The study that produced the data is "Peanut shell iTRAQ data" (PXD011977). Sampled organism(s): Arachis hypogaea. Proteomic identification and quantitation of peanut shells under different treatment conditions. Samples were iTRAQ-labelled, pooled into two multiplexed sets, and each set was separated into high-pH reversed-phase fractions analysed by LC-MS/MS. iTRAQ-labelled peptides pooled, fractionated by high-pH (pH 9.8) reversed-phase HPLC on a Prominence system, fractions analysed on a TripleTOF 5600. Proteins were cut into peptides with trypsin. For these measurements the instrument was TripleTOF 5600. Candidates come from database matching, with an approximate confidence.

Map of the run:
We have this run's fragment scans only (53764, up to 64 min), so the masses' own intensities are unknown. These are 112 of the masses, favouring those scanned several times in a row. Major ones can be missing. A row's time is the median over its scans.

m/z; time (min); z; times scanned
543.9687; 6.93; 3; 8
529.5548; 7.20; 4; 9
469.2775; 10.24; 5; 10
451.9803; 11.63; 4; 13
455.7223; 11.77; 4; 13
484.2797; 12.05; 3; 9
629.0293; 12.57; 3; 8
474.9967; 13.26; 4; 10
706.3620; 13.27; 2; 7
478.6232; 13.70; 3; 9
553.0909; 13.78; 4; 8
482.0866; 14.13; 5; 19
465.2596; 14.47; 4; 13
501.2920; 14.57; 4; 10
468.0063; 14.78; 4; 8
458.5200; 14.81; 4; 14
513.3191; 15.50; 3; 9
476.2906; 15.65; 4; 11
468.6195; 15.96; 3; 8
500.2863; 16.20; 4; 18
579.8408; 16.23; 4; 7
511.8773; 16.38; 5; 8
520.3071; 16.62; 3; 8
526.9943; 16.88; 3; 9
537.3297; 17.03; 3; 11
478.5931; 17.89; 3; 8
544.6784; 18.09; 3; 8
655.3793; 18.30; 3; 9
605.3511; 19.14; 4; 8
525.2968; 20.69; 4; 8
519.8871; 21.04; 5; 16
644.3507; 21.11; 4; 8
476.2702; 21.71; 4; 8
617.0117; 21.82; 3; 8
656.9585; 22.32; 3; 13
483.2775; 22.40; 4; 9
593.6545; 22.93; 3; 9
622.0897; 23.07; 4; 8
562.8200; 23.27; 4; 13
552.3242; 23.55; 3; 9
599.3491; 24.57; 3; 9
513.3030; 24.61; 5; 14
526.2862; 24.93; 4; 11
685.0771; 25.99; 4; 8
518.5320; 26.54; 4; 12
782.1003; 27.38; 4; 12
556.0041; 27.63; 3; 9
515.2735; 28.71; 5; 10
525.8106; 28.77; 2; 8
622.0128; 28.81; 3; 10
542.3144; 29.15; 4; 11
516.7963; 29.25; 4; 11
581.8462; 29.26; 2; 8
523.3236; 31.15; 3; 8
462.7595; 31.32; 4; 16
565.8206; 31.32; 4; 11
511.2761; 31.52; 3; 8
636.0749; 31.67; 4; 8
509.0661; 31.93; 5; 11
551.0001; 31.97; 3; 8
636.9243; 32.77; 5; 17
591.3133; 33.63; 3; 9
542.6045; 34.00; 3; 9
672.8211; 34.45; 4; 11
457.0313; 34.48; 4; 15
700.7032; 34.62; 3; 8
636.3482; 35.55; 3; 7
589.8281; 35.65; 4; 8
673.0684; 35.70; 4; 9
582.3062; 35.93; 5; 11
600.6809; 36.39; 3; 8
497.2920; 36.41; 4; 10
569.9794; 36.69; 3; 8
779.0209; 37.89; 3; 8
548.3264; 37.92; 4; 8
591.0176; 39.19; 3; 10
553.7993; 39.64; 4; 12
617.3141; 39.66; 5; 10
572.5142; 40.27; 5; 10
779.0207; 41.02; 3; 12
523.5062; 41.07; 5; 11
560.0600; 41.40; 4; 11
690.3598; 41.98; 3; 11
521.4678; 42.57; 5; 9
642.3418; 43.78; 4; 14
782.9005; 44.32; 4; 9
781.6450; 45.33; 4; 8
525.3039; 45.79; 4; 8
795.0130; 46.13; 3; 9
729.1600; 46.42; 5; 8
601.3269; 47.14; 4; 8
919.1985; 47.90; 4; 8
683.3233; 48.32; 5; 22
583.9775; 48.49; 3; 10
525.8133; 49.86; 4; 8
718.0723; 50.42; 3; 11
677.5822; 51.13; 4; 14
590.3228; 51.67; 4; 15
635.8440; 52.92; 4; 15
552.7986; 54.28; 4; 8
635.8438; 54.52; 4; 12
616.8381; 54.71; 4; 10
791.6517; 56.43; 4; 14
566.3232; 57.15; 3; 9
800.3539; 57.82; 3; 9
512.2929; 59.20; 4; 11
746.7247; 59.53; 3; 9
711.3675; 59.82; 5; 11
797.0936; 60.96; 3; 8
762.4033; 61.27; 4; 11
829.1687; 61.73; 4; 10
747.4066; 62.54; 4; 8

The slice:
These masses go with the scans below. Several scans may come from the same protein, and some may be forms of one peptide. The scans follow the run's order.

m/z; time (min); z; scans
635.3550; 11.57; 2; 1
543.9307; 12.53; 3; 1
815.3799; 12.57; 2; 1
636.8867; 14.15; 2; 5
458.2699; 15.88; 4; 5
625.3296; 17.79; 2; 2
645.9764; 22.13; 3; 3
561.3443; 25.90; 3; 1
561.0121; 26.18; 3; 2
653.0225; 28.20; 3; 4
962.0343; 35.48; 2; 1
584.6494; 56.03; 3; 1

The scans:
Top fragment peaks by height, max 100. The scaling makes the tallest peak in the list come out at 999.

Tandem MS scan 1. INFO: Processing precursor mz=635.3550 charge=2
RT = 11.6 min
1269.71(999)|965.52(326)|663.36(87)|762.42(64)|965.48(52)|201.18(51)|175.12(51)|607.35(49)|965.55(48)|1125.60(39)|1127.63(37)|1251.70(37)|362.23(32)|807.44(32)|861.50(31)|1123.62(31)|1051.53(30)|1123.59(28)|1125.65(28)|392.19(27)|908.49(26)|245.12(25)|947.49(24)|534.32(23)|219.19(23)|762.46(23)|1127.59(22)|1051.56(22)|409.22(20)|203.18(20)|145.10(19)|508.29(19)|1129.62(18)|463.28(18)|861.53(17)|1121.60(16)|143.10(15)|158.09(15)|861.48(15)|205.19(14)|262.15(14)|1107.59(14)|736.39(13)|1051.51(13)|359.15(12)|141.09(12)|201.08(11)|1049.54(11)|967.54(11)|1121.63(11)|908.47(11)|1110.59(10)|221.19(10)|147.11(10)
Peak labels: 175.12 y1+ +R; 262.15 y2+ +S; 409.22 y3+ +F; 508.29 y4+ +V; 607.35 y5+ +V; 736.39 y6+ +E; 807.44 y7+ +A; 908.49 y8+ +T; 362.23 b1+ +(itraq8)-G; 463.28 b2+ +T; 534.32 b3+ +A; 663.36 b4+ +E; 762.42 b5+ +V; 861.50 b6+ +V; 158.09 y1-NH3+; 245.12 y2-NH3+; 392.19 y3-NH3+; 1269.71 p+
Top hit: (itraq8)-GTAEVVFSR
Chance of being right: 0.99

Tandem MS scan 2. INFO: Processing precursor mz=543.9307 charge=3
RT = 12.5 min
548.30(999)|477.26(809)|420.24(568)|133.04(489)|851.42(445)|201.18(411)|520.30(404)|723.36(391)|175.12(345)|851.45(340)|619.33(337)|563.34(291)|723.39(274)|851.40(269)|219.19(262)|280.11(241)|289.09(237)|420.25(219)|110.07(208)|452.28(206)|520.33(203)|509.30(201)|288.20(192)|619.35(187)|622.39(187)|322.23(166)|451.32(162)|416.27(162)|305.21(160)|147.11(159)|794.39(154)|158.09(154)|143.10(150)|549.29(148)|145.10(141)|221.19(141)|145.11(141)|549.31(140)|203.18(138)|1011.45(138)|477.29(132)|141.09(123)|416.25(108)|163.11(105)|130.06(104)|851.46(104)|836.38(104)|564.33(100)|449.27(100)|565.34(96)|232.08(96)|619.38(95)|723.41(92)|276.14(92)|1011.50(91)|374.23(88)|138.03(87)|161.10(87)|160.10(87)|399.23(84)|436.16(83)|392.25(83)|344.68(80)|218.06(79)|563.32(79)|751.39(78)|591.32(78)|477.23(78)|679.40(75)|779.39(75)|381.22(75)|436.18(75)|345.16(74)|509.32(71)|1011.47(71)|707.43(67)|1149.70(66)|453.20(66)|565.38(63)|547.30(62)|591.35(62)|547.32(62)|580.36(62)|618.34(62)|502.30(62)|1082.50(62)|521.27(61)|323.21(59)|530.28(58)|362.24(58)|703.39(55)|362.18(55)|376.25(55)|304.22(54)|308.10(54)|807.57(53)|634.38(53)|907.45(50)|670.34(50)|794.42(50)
Peak labels: 175.12 y1+ +R; 288.20 y2+ +I; 416.25 y3+ +Q; 563.34 y4+ +F; 723.36 y5+ +C(cam); 362.18 y5++; 794.39 y6+ +A; 851.42 y7+ +G; 1011.45 y8+ +C(cam); 1082.50 y9+ +A; 420.24 b1+ +(itraq8)-D; 477.26 b2+ +G; 548.30 b3+ +A; 619.33 b4+ +A; 836.38 b6+ +C(cam)G; 158.09 y1-NH3+; 399.23 y3-NH3+; 530.28 b3-H2O+; 392.25 a1+; 449.27 a2+; 520.30 a3+; 289.09 internal AC(cam)G; 305.21 intact tag
Top hit: (itraq8)-DGAAC(cam)GAC(cam)FQIR
Chance of being right: 0.99

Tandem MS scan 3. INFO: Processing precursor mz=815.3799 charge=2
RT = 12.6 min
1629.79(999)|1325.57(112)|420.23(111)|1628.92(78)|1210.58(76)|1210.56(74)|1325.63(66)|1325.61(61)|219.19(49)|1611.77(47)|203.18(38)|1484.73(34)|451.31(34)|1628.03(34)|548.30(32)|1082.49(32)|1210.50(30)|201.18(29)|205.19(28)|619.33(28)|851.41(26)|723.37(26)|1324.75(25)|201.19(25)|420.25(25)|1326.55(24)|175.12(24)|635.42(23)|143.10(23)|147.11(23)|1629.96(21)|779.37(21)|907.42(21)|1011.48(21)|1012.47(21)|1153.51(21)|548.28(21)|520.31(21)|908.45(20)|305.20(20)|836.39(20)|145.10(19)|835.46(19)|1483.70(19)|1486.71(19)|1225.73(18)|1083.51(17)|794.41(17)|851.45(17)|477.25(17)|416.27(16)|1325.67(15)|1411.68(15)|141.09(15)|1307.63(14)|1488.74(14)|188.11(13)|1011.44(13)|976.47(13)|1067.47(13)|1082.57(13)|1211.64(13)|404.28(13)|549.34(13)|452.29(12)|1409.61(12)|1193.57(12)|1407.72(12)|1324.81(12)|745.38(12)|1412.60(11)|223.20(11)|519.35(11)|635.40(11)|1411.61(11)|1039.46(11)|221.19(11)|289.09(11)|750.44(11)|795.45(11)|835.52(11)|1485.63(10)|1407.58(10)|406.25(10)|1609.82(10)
Same neutral mass as scan 2, at another charge and at about the same time. Recurring here: that scan's b2+, b3+, b4+, b6+, y5+, y7+, y8+ and y9+.
Peak labels: 416.27 y3+ +QIR; 723.37 y5+ +C(cam)F; 794.41 y6+ +A; 851.41 y7+ +G; 1011.44 y8+ +C(cam); 1082.49 y9+ +A; 1153.51 y10+ +A; 1210.56 y11+ +G; 420.23 b1+ +(itraq8)-D; 477.25 b2+ +G; 548.30 b3+ +A; 619.33 b4+ +A; 779.37 b5+ +C(cam); 836.39 b6+ +G; 907.42 b7+ +A; 1067.47 b8+ +C(cam); 1325.57 b10-NH3+; 520.31 a3+; 1039.46 a8+; 1629.79 p+
Top hit: (itraq8)-DGAAC(cam)GAC(cam)FQIR
Chance of being right: 0.99

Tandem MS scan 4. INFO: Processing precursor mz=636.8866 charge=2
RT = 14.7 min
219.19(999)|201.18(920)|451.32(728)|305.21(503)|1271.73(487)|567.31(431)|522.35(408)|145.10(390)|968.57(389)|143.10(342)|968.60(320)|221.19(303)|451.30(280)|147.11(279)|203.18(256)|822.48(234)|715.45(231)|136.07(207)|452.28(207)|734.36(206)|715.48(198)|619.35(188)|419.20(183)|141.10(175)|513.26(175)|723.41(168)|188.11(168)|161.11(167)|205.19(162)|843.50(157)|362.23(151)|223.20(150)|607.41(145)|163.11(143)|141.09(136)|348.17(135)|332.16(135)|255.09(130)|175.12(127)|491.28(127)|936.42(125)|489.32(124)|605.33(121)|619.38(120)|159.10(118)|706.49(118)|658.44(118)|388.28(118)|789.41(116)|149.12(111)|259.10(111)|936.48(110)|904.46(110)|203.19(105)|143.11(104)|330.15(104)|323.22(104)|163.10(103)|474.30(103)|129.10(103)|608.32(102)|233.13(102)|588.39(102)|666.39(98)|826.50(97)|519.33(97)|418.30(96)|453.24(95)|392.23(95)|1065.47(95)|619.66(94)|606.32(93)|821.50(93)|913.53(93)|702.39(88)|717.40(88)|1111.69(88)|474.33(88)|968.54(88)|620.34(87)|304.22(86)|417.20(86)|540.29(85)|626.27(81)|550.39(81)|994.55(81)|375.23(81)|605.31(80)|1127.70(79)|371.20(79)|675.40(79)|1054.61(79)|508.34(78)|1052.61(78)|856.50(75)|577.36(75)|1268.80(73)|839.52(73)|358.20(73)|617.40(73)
Peak labels: 375.23 y3+ +TVR; 474.30 y4+ +V; 658.44 y6+ +AL; 821.50 y7+ +Y; 452.28 b1+ +(itraq8)-F; 136.07 Y immonium
Top hit: (itraq8)-FYALVTVR
Chance of being right: 0.90

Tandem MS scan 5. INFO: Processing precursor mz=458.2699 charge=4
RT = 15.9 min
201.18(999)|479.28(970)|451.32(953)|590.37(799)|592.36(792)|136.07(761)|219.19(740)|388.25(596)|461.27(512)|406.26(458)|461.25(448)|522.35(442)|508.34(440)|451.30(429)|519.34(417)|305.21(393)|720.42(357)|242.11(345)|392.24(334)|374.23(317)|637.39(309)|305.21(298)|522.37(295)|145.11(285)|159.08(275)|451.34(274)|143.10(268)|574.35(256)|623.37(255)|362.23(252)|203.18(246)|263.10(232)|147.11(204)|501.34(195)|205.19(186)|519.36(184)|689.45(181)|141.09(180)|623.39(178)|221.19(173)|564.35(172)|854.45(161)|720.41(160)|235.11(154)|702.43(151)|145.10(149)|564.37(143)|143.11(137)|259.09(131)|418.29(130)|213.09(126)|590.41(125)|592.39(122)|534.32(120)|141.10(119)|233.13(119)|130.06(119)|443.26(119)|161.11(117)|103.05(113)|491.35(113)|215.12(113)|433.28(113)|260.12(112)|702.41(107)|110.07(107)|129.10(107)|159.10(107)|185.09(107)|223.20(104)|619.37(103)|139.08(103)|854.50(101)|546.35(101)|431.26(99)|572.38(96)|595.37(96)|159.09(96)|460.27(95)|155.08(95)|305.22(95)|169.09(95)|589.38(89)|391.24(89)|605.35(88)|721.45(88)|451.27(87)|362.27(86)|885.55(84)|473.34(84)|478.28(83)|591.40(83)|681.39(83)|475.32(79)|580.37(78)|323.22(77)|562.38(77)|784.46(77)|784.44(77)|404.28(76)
Peak labels: 451.32 y1+ +K(itraq8); 522.35 y2+ +A; 374.23 y4++ +QP; 418.29 b1+ +(itraq8)-L; 475.32 b2+ +G; 572.38 b3+ +P
Top hit: (itraq8)-LGPPNTAQQPAK(itraq8)
Chance of being right: 0.90

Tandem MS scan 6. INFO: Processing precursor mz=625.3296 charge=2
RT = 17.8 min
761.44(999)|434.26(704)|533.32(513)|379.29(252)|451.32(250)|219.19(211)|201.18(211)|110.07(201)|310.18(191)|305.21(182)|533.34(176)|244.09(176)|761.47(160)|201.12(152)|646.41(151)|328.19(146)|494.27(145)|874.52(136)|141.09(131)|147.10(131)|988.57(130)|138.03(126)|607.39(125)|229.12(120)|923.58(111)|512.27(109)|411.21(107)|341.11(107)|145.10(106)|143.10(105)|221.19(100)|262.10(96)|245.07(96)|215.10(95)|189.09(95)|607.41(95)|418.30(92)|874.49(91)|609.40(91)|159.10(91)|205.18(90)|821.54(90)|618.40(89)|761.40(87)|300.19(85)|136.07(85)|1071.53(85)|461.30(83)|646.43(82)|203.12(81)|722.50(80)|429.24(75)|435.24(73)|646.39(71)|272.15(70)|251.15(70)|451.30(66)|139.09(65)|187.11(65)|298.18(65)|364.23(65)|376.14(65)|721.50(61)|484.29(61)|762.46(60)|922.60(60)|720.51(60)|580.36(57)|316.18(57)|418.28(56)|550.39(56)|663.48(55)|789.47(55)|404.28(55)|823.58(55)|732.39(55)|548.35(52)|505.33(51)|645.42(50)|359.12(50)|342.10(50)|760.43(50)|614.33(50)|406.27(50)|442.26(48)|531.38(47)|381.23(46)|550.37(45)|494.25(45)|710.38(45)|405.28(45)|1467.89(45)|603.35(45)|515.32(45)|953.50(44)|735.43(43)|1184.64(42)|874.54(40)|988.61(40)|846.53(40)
Peak labels: 262.10 y2+ +QD; 376.14 y3+ +N; 434.26 b1+ +(itraq8)-E; 533.32 b2+ +V; 646.41 b3+ +I; 761.44 b4+ +D; 874.52 b5+ +I; 988.57 b6+ +N; 244.09 y2-H2O+; 359.12 y3-NH3+; 505.33 a2+; 618.40 a3+; 846.53 a5+; 328.19 internal VID
Top hit: (itraq8)-EVIDINQD
Chance of being right: 0.98

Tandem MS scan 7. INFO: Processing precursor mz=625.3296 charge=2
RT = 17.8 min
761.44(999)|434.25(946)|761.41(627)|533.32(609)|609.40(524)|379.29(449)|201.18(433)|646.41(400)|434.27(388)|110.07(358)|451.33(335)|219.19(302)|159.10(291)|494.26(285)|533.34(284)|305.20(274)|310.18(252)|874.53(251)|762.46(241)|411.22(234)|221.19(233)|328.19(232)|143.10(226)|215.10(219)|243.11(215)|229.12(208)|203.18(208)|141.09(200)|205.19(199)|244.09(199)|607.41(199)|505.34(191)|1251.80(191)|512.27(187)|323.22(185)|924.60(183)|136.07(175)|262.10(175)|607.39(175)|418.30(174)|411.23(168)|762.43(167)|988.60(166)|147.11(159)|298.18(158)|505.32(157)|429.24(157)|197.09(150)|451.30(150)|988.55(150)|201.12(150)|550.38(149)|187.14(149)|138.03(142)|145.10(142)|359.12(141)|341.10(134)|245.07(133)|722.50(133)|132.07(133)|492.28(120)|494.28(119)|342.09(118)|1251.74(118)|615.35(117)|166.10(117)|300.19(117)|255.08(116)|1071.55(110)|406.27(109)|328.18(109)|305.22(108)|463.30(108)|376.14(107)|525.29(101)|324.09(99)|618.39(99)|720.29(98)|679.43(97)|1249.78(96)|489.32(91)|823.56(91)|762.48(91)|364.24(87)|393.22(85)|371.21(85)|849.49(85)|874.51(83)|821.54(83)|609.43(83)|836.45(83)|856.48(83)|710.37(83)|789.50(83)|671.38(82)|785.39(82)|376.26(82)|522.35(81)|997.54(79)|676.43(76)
The same precursor as scan 6 and at about the same time. The peaks in common include that scan's b1+, b2+, b5+, y2+ and y3+.
Peak labels: 262.10 y2+ +QD; 376.14 y3+ +N; 434.25 b1+ +(itraq8)-E; 533.32 b2+ +V; 874.51 b5+ +IDI; 988.55 b6+ +N; 244.09 y2-H2O+; 505.32 a2+
Top hit: (itraq8)-EVIDINQD
Chance of being right: 0.80

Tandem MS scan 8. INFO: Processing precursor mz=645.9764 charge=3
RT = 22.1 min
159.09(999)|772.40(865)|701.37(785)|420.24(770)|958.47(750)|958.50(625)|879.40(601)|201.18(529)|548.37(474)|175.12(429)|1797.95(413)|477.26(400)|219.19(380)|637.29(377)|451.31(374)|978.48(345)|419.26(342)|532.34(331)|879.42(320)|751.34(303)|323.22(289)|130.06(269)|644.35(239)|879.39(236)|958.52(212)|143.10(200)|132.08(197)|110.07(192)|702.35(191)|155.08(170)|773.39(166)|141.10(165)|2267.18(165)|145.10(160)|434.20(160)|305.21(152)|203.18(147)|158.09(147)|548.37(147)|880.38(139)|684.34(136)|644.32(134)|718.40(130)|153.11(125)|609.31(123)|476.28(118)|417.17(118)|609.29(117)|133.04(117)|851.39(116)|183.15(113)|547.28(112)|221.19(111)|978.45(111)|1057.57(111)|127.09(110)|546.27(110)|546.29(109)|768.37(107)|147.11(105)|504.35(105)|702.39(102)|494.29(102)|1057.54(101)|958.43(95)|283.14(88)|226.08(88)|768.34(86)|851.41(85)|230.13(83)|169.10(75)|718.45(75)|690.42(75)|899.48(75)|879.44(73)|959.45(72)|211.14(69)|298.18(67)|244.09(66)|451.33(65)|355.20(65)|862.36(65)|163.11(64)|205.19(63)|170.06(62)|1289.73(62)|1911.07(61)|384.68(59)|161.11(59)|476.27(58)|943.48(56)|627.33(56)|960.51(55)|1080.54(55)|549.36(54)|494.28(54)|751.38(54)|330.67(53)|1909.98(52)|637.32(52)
Peak labels: 175.12 y1+ +R; 434.20 y4+ +SGD; 547.28 y5+ +L; 644.35 y6+ +P; 701.37 y7+ +G; 772.40 y8+ +A; 958.47 y9+ +W; 1057.54 y10+ +V; 420.24 b1+ +(itraq8)-D; 477.26 b2+ +G; 637.29 b3+ +C(cam); 751.34 b4+ +N; 879.40 b5+ +Q; 978.45 b6+ +V; 158.09 y1-NH3+; 417.17 y4-NH3+; 684.34 y7-NH3+; 862.36 b5-NH3+; 609.31 a3+; 298.18 internal PLS; 159.09 W immonium
Top hit: (itraq8)-DGC(cam)NQVWAGPLSGDR
Chance of being right: 0.99

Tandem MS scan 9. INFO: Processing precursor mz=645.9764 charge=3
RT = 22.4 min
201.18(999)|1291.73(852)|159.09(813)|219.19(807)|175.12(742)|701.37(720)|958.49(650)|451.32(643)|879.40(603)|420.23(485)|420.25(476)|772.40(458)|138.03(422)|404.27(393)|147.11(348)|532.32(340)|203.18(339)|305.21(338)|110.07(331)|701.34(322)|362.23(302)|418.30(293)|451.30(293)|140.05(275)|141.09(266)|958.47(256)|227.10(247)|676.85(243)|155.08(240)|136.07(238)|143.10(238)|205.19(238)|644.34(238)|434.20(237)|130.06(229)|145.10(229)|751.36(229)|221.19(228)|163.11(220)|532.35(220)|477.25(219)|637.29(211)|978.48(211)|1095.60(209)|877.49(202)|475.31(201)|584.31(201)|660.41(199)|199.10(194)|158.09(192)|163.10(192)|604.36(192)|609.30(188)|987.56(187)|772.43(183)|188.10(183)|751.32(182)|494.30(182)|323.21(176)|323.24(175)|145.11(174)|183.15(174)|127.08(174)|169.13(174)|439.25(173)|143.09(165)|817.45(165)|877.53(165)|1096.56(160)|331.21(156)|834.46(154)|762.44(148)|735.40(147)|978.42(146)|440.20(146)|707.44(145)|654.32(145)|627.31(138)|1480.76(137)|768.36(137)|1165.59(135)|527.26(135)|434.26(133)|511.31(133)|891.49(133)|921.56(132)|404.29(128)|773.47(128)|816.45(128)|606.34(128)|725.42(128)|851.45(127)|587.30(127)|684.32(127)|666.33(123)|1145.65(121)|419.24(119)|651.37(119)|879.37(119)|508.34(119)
Same precursor as scan 8 and at about the same time. Shared peaks include that scan's b3+, b5+, y1+, y4+, y6+, y7+, y8+ and y9+.
Peak labels: 175.12 y1+ +R; 434.20 y4+ +SGD; 644.34 y6+ +PL; 701.37 y7+ +G; 772.40 y8+ +A; 958.47 y9+ +W; 420.25 b1+ +(itraq8)-D; 477.25 b2+ +G; 637.29 b3+ +C(cam); 879.40 b5+ +NQ; 978.48 b6+ +V; 158.09 y1-NH3+; 627.31 y6-NH3+; 684.32 y7-NH3+; 584.31 y11-H2O++; 609.30 a3+
Top hit: (itraq8)-DGC(cam)NQVWAGPLSGDR
Chance of being right: 0.99

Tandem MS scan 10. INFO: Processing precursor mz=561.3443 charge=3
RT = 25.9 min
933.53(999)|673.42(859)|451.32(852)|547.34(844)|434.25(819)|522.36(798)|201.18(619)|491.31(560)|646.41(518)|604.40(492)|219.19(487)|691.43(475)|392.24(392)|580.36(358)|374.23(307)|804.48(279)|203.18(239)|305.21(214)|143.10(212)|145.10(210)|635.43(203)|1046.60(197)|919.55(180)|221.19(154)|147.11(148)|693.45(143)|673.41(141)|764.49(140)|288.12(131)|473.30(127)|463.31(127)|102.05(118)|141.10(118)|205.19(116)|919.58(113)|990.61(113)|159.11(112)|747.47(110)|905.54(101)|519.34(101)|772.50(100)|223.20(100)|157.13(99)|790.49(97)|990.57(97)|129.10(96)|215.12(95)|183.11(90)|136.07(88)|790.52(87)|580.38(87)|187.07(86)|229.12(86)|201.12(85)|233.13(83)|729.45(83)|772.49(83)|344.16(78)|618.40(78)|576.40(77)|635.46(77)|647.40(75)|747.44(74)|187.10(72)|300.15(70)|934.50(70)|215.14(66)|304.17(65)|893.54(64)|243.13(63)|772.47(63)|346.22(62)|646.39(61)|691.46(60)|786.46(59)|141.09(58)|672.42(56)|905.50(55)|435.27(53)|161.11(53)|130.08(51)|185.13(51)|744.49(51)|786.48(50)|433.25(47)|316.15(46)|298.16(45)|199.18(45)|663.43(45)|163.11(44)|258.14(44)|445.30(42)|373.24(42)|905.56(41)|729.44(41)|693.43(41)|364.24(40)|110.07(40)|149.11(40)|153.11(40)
Peak labels: 451.32 y1+ +K(itraq8); 522.36 y2+ +A; 635.43 y3+ +I; 434.25 b1+ +(itraq8)-E; 547.34 b2+ +L; 646.41 b3+ +V; 747.47 b4+ +T; 804.48 b5+ +G; 933.53 b6+ +E; 1046.60 b7+ +L; 729.44 b4-H2O+; 786.46 b5-H2O+; 519.34 a2+; 618.40 a3+; 258.14 internal VTG; 288.12 internal TGE; 300.15 internal GEL
Top hit: (itraq8)-ELVTGELIAK(itraq8) at M+1
Chance of being right: 0.99

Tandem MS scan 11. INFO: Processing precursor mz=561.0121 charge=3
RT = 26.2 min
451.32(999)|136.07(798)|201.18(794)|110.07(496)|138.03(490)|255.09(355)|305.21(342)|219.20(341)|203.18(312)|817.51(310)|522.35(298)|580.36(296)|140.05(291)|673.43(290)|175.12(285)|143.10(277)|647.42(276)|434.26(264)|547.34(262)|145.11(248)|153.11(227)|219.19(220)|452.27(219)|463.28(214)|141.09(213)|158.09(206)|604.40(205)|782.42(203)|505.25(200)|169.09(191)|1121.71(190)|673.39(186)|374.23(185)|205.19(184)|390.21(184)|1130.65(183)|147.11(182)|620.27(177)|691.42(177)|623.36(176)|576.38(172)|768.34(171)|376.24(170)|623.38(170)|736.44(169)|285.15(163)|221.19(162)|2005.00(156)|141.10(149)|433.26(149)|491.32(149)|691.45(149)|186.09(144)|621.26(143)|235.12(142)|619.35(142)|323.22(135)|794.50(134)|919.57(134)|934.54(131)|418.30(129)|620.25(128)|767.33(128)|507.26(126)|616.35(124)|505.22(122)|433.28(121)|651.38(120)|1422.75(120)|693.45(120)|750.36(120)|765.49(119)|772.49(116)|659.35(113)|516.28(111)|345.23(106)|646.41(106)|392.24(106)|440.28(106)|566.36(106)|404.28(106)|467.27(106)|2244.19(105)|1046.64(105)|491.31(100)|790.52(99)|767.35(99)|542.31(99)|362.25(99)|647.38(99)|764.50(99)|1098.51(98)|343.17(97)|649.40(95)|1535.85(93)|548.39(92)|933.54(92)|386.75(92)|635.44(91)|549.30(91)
Peak labels: 451.32 y1+ +K(itraq8); 522.35 y2+ +A; 635.44 y3+ +I; 434.26 b1+ +(itraq8)-E; 547.34 b2+ +L; 646.41 b3+ +V; 933.54 b6+ +TGE; 305.21 intact tag
Top hit: (itraq8)-ELVTGELIAK(itraq8)
Chance of being right: 0.90

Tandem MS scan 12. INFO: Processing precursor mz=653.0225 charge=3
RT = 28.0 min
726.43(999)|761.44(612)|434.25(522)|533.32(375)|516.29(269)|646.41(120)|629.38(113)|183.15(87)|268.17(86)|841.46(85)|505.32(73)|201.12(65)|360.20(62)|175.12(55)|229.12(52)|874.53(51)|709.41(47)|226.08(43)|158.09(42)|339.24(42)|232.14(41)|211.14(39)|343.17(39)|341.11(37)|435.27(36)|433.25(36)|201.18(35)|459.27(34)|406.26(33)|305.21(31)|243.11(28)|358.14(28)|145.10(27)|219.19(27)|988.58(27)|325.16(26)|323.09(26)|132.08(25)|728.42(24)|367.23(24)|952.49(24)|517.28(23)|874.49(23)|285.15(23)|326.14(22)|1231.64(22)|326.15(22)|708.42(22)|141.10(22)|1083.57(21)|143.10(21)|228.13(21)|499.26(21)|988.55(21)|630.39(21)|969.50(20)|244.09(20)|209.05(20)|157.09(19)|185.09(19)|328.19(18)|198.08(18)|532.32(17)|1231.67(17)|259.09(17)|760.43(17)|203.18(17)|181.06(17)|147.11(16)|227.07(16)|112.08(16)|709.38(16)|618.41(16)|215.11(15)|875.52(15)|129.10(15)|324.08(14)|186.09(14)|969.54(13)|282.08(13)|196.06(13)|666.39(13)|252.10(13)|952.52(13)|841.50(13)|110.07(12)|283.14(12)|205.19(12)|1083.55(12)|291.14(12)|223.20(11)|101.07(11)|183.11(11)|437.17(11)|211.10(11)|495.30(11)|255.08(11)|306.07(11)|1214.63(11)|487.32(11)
Against scan 6, the neutral mass is about 707.40 Da heavier. The peaks in common include that scan's b1+, b2+, b3+, b4+ and b5+. Moved by the same mass: that scan's y2+ to 969.50 (y9+ here), y3+ to 1083.55 (y10+ here).
Peak labels: 175.12 y1+ +R; 232.14 y2+ +G; 360.20 y3+ +Q; 459.27 y4+ +V; 516.29 y5+ +G; 629.38 y6+ +L; 726.43 y7+ +P; 841.46 y8+ +D; 969.50 y9+ +Q; 1083.55 y10+ +N; 434.25 b1+ +(itraq8)-E; 533.32 b2+ +V; 646.41 b3+ +I; 761.44 b4+ +D; 874.53 b5+ +I; 988.55 b6+ +N; 1231.64 b8+ +QD; 158.09 y1-NH3+; 215.11 y2-NH3+; 343.17 y3-NH3+; 499.26 y5-NH3+; 709.41 y7-NH3+; 952.49 y9-NH3+; 1214.63 b8-NH3+; 406.26 a1+; 505.32 a2+; 618.41 a3+; 186.09 internal QG; 211.14 internal PL; 228.13 internal IN; 229.12 internal ID; 243.11 internal NQ; 244.09 internal QD; 268.17 internal PLG; 285.15 internal GVQ; 328.19 internal VID; 358.14 internal NQD; 367.23 internal PLGV
Top hit: (itraq8)-EVIDINQDPLGVQGR
Chance of being right: 0.99

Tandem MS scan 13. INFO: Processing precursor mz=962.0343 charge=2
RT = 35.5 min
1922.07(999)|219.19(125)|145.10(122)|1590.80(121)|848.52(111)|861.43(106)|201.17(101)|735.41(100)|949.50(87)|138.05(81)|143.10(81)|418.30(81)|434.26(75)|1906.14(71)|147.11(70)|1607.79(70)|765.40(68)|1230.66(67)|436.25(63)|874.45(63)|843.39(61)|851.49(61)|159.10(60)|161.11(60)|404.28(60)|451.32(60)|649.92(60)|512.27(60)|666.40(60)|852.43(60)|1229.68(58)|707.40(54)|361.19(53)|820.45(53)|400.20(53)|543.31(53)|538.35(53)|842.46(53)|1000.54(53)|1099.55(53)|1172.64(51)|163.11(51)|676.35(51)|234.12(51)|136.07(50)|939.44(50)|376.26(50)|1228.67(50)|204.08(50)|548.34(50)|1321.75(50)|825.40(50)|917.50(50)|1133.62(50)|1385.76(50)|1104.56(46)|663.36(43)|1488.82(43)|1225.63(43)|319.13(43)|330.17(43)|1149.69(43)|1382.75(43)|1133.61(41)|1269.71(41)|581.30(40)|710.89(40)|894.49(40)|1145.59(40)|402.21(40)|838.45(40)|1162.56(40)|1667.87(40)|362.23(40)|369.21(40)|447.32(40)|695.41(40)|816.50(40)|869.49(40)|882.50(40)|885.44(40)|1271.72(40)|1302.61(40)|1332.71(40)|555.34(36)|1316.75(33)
Peak labels: 451.32 y1+ +K(itraq8); 538.35 y2+ +S; 1228.67 y9+; 404.28 b1+ +(itraq8)-V; 548.34 b3+ +SG; 695.41 b4+ +F; 842.46 b5+ +F; 1000.54 b7+ +AS; 1271.72 b10+ +SLA; 1385.76 b11+ +N; 1229.68 y9+ isotope
Top hit: (itraq8)-VSGFFASSLANSK(itraq8)
Chance of being right: 0.90

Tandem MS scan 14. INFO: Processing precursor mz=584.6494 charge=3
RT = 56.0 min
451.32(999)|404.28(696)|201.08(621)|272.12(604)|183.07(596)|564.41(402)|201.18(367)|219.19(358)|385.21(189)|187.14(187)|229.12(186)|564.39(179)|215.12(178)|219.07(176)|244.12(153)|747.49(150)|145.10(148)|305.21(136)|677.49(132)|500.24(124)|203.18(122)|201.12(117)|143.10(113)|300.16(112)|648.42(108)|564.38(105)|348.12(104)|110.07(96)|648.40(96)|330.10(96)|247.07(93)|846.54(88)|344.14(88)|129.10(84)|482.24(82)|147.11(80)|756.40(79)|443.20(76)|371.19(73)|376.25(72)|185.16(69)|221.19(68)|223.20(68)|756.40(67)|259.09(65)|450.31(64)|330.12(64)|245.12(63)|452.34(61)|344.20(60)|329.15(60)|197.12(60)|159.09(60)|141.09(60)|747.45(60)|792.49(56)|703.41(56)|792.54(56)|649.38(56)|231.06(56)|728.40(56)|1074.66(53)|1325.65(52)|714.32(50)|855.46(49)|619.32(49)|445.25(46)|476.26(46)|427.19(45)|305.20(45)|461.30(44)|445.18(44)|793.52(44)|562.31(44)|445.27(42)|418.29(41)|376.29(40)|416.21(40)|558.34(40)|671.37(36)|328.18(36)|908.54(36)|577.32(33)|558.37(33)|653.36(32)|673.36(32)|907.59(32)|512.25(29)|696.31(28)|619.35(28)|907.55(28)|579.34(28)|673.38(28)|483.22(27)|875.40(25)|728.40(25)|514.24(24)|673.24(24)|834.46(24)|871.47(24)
Peak labels: 451.32 y1+ +K(itraq8); 564.41 y2+ +I; 677.49 y3+ +I; 907.55 y5+ +DD; 272.12 b3+ +(ac)-SAA; 385.21 b4+ +L; 500.24 b5+ +D; 445.27 y5-H2O++; 714.32 b7-H2O+; 300.16 internal ALD; 305.21 intact tag
Top hit: (ac)-SAALDMTLDDIIK(itraq8)
Chance of being right: 0.99

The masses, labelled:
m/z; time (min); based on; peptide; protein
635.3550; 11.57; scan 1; (itraq8)-GTAEVVFSR; RRM domain-containing protein (A0A445BVK4)
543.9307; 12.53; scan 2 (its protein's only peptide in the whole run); (itraq8)-DGAAC(cam)GAC(cam)FQIR; Expansin-like A2 (A0A445A7I7) (rests on one peptide)
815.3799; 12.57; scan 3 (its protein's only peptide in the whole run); (itraq8)-DGAAC(cam)GAC(cam)FQIR; Expansin-like A2 (A0A445A7I7) (rests on one peptide)
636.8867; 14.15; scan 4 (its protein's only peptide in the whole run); (itraq8)-FYALVTVR; Mannosyltransferase (A0A445BNM1) (rests on one peptide)
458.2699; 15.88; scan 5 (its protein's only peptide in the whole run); (itraq8)-LGPPNTAQQPAK(itraq8); Exostosin GT47 domain-containing protein (A0A445EMY5) (rests on one peptide)
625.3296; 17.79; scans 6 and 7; (itraq8)-EVIDINQD; Alpha-galactosidase (A0A445B5X3)
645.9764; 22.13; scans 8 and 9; (itraq8)-DGC(cam)NQVWAGPLSGDR; Alpha-galactosidase (A0A445B5X3)
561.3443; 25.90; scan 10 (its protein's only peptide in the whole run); (itraq8)-ELVTGELIAK(itraq8) at M+1; Photosystem I reaction center subunit III (A0A444ZDN0) (rests on one peptide)
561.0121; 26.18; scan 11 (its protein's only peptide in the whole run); (itraq8)-ELVTGELIAK(itraq8); Photosystem I reaction center subunit III (A0A444ZDN0) (rests on one peptide)
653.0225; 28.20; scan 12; (itraq8)-EVIDINQDPLGVQGR; Alpha-galactosidase (A0A445B5X3)
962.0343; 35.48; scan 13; (itraq8)-VSGFFASSLANSK(itraq8); Senescence domain-containing protein (A0A444WUM3)
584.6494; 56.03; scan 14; (ac)-SAALDMTLDDIIK(itraq8); RRM domain-containing protein (A0A445BVK4)

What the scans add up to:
- Scans 1 and 14: 2 peptides of RRM domain-containing protein (Ahy_A08g039194, A0A445BVK4). These scans cover residues 2-14 and 130-138 of its 248 residues.
- Scans 6, 8, 9 and 12: 3 peptides of Alpha-galactosidase (Ahy_A10g048738, A0A445B5X3). These scans cover residues 375-389 and 397-411 of its 485 residues. Scan 7 may belong here too.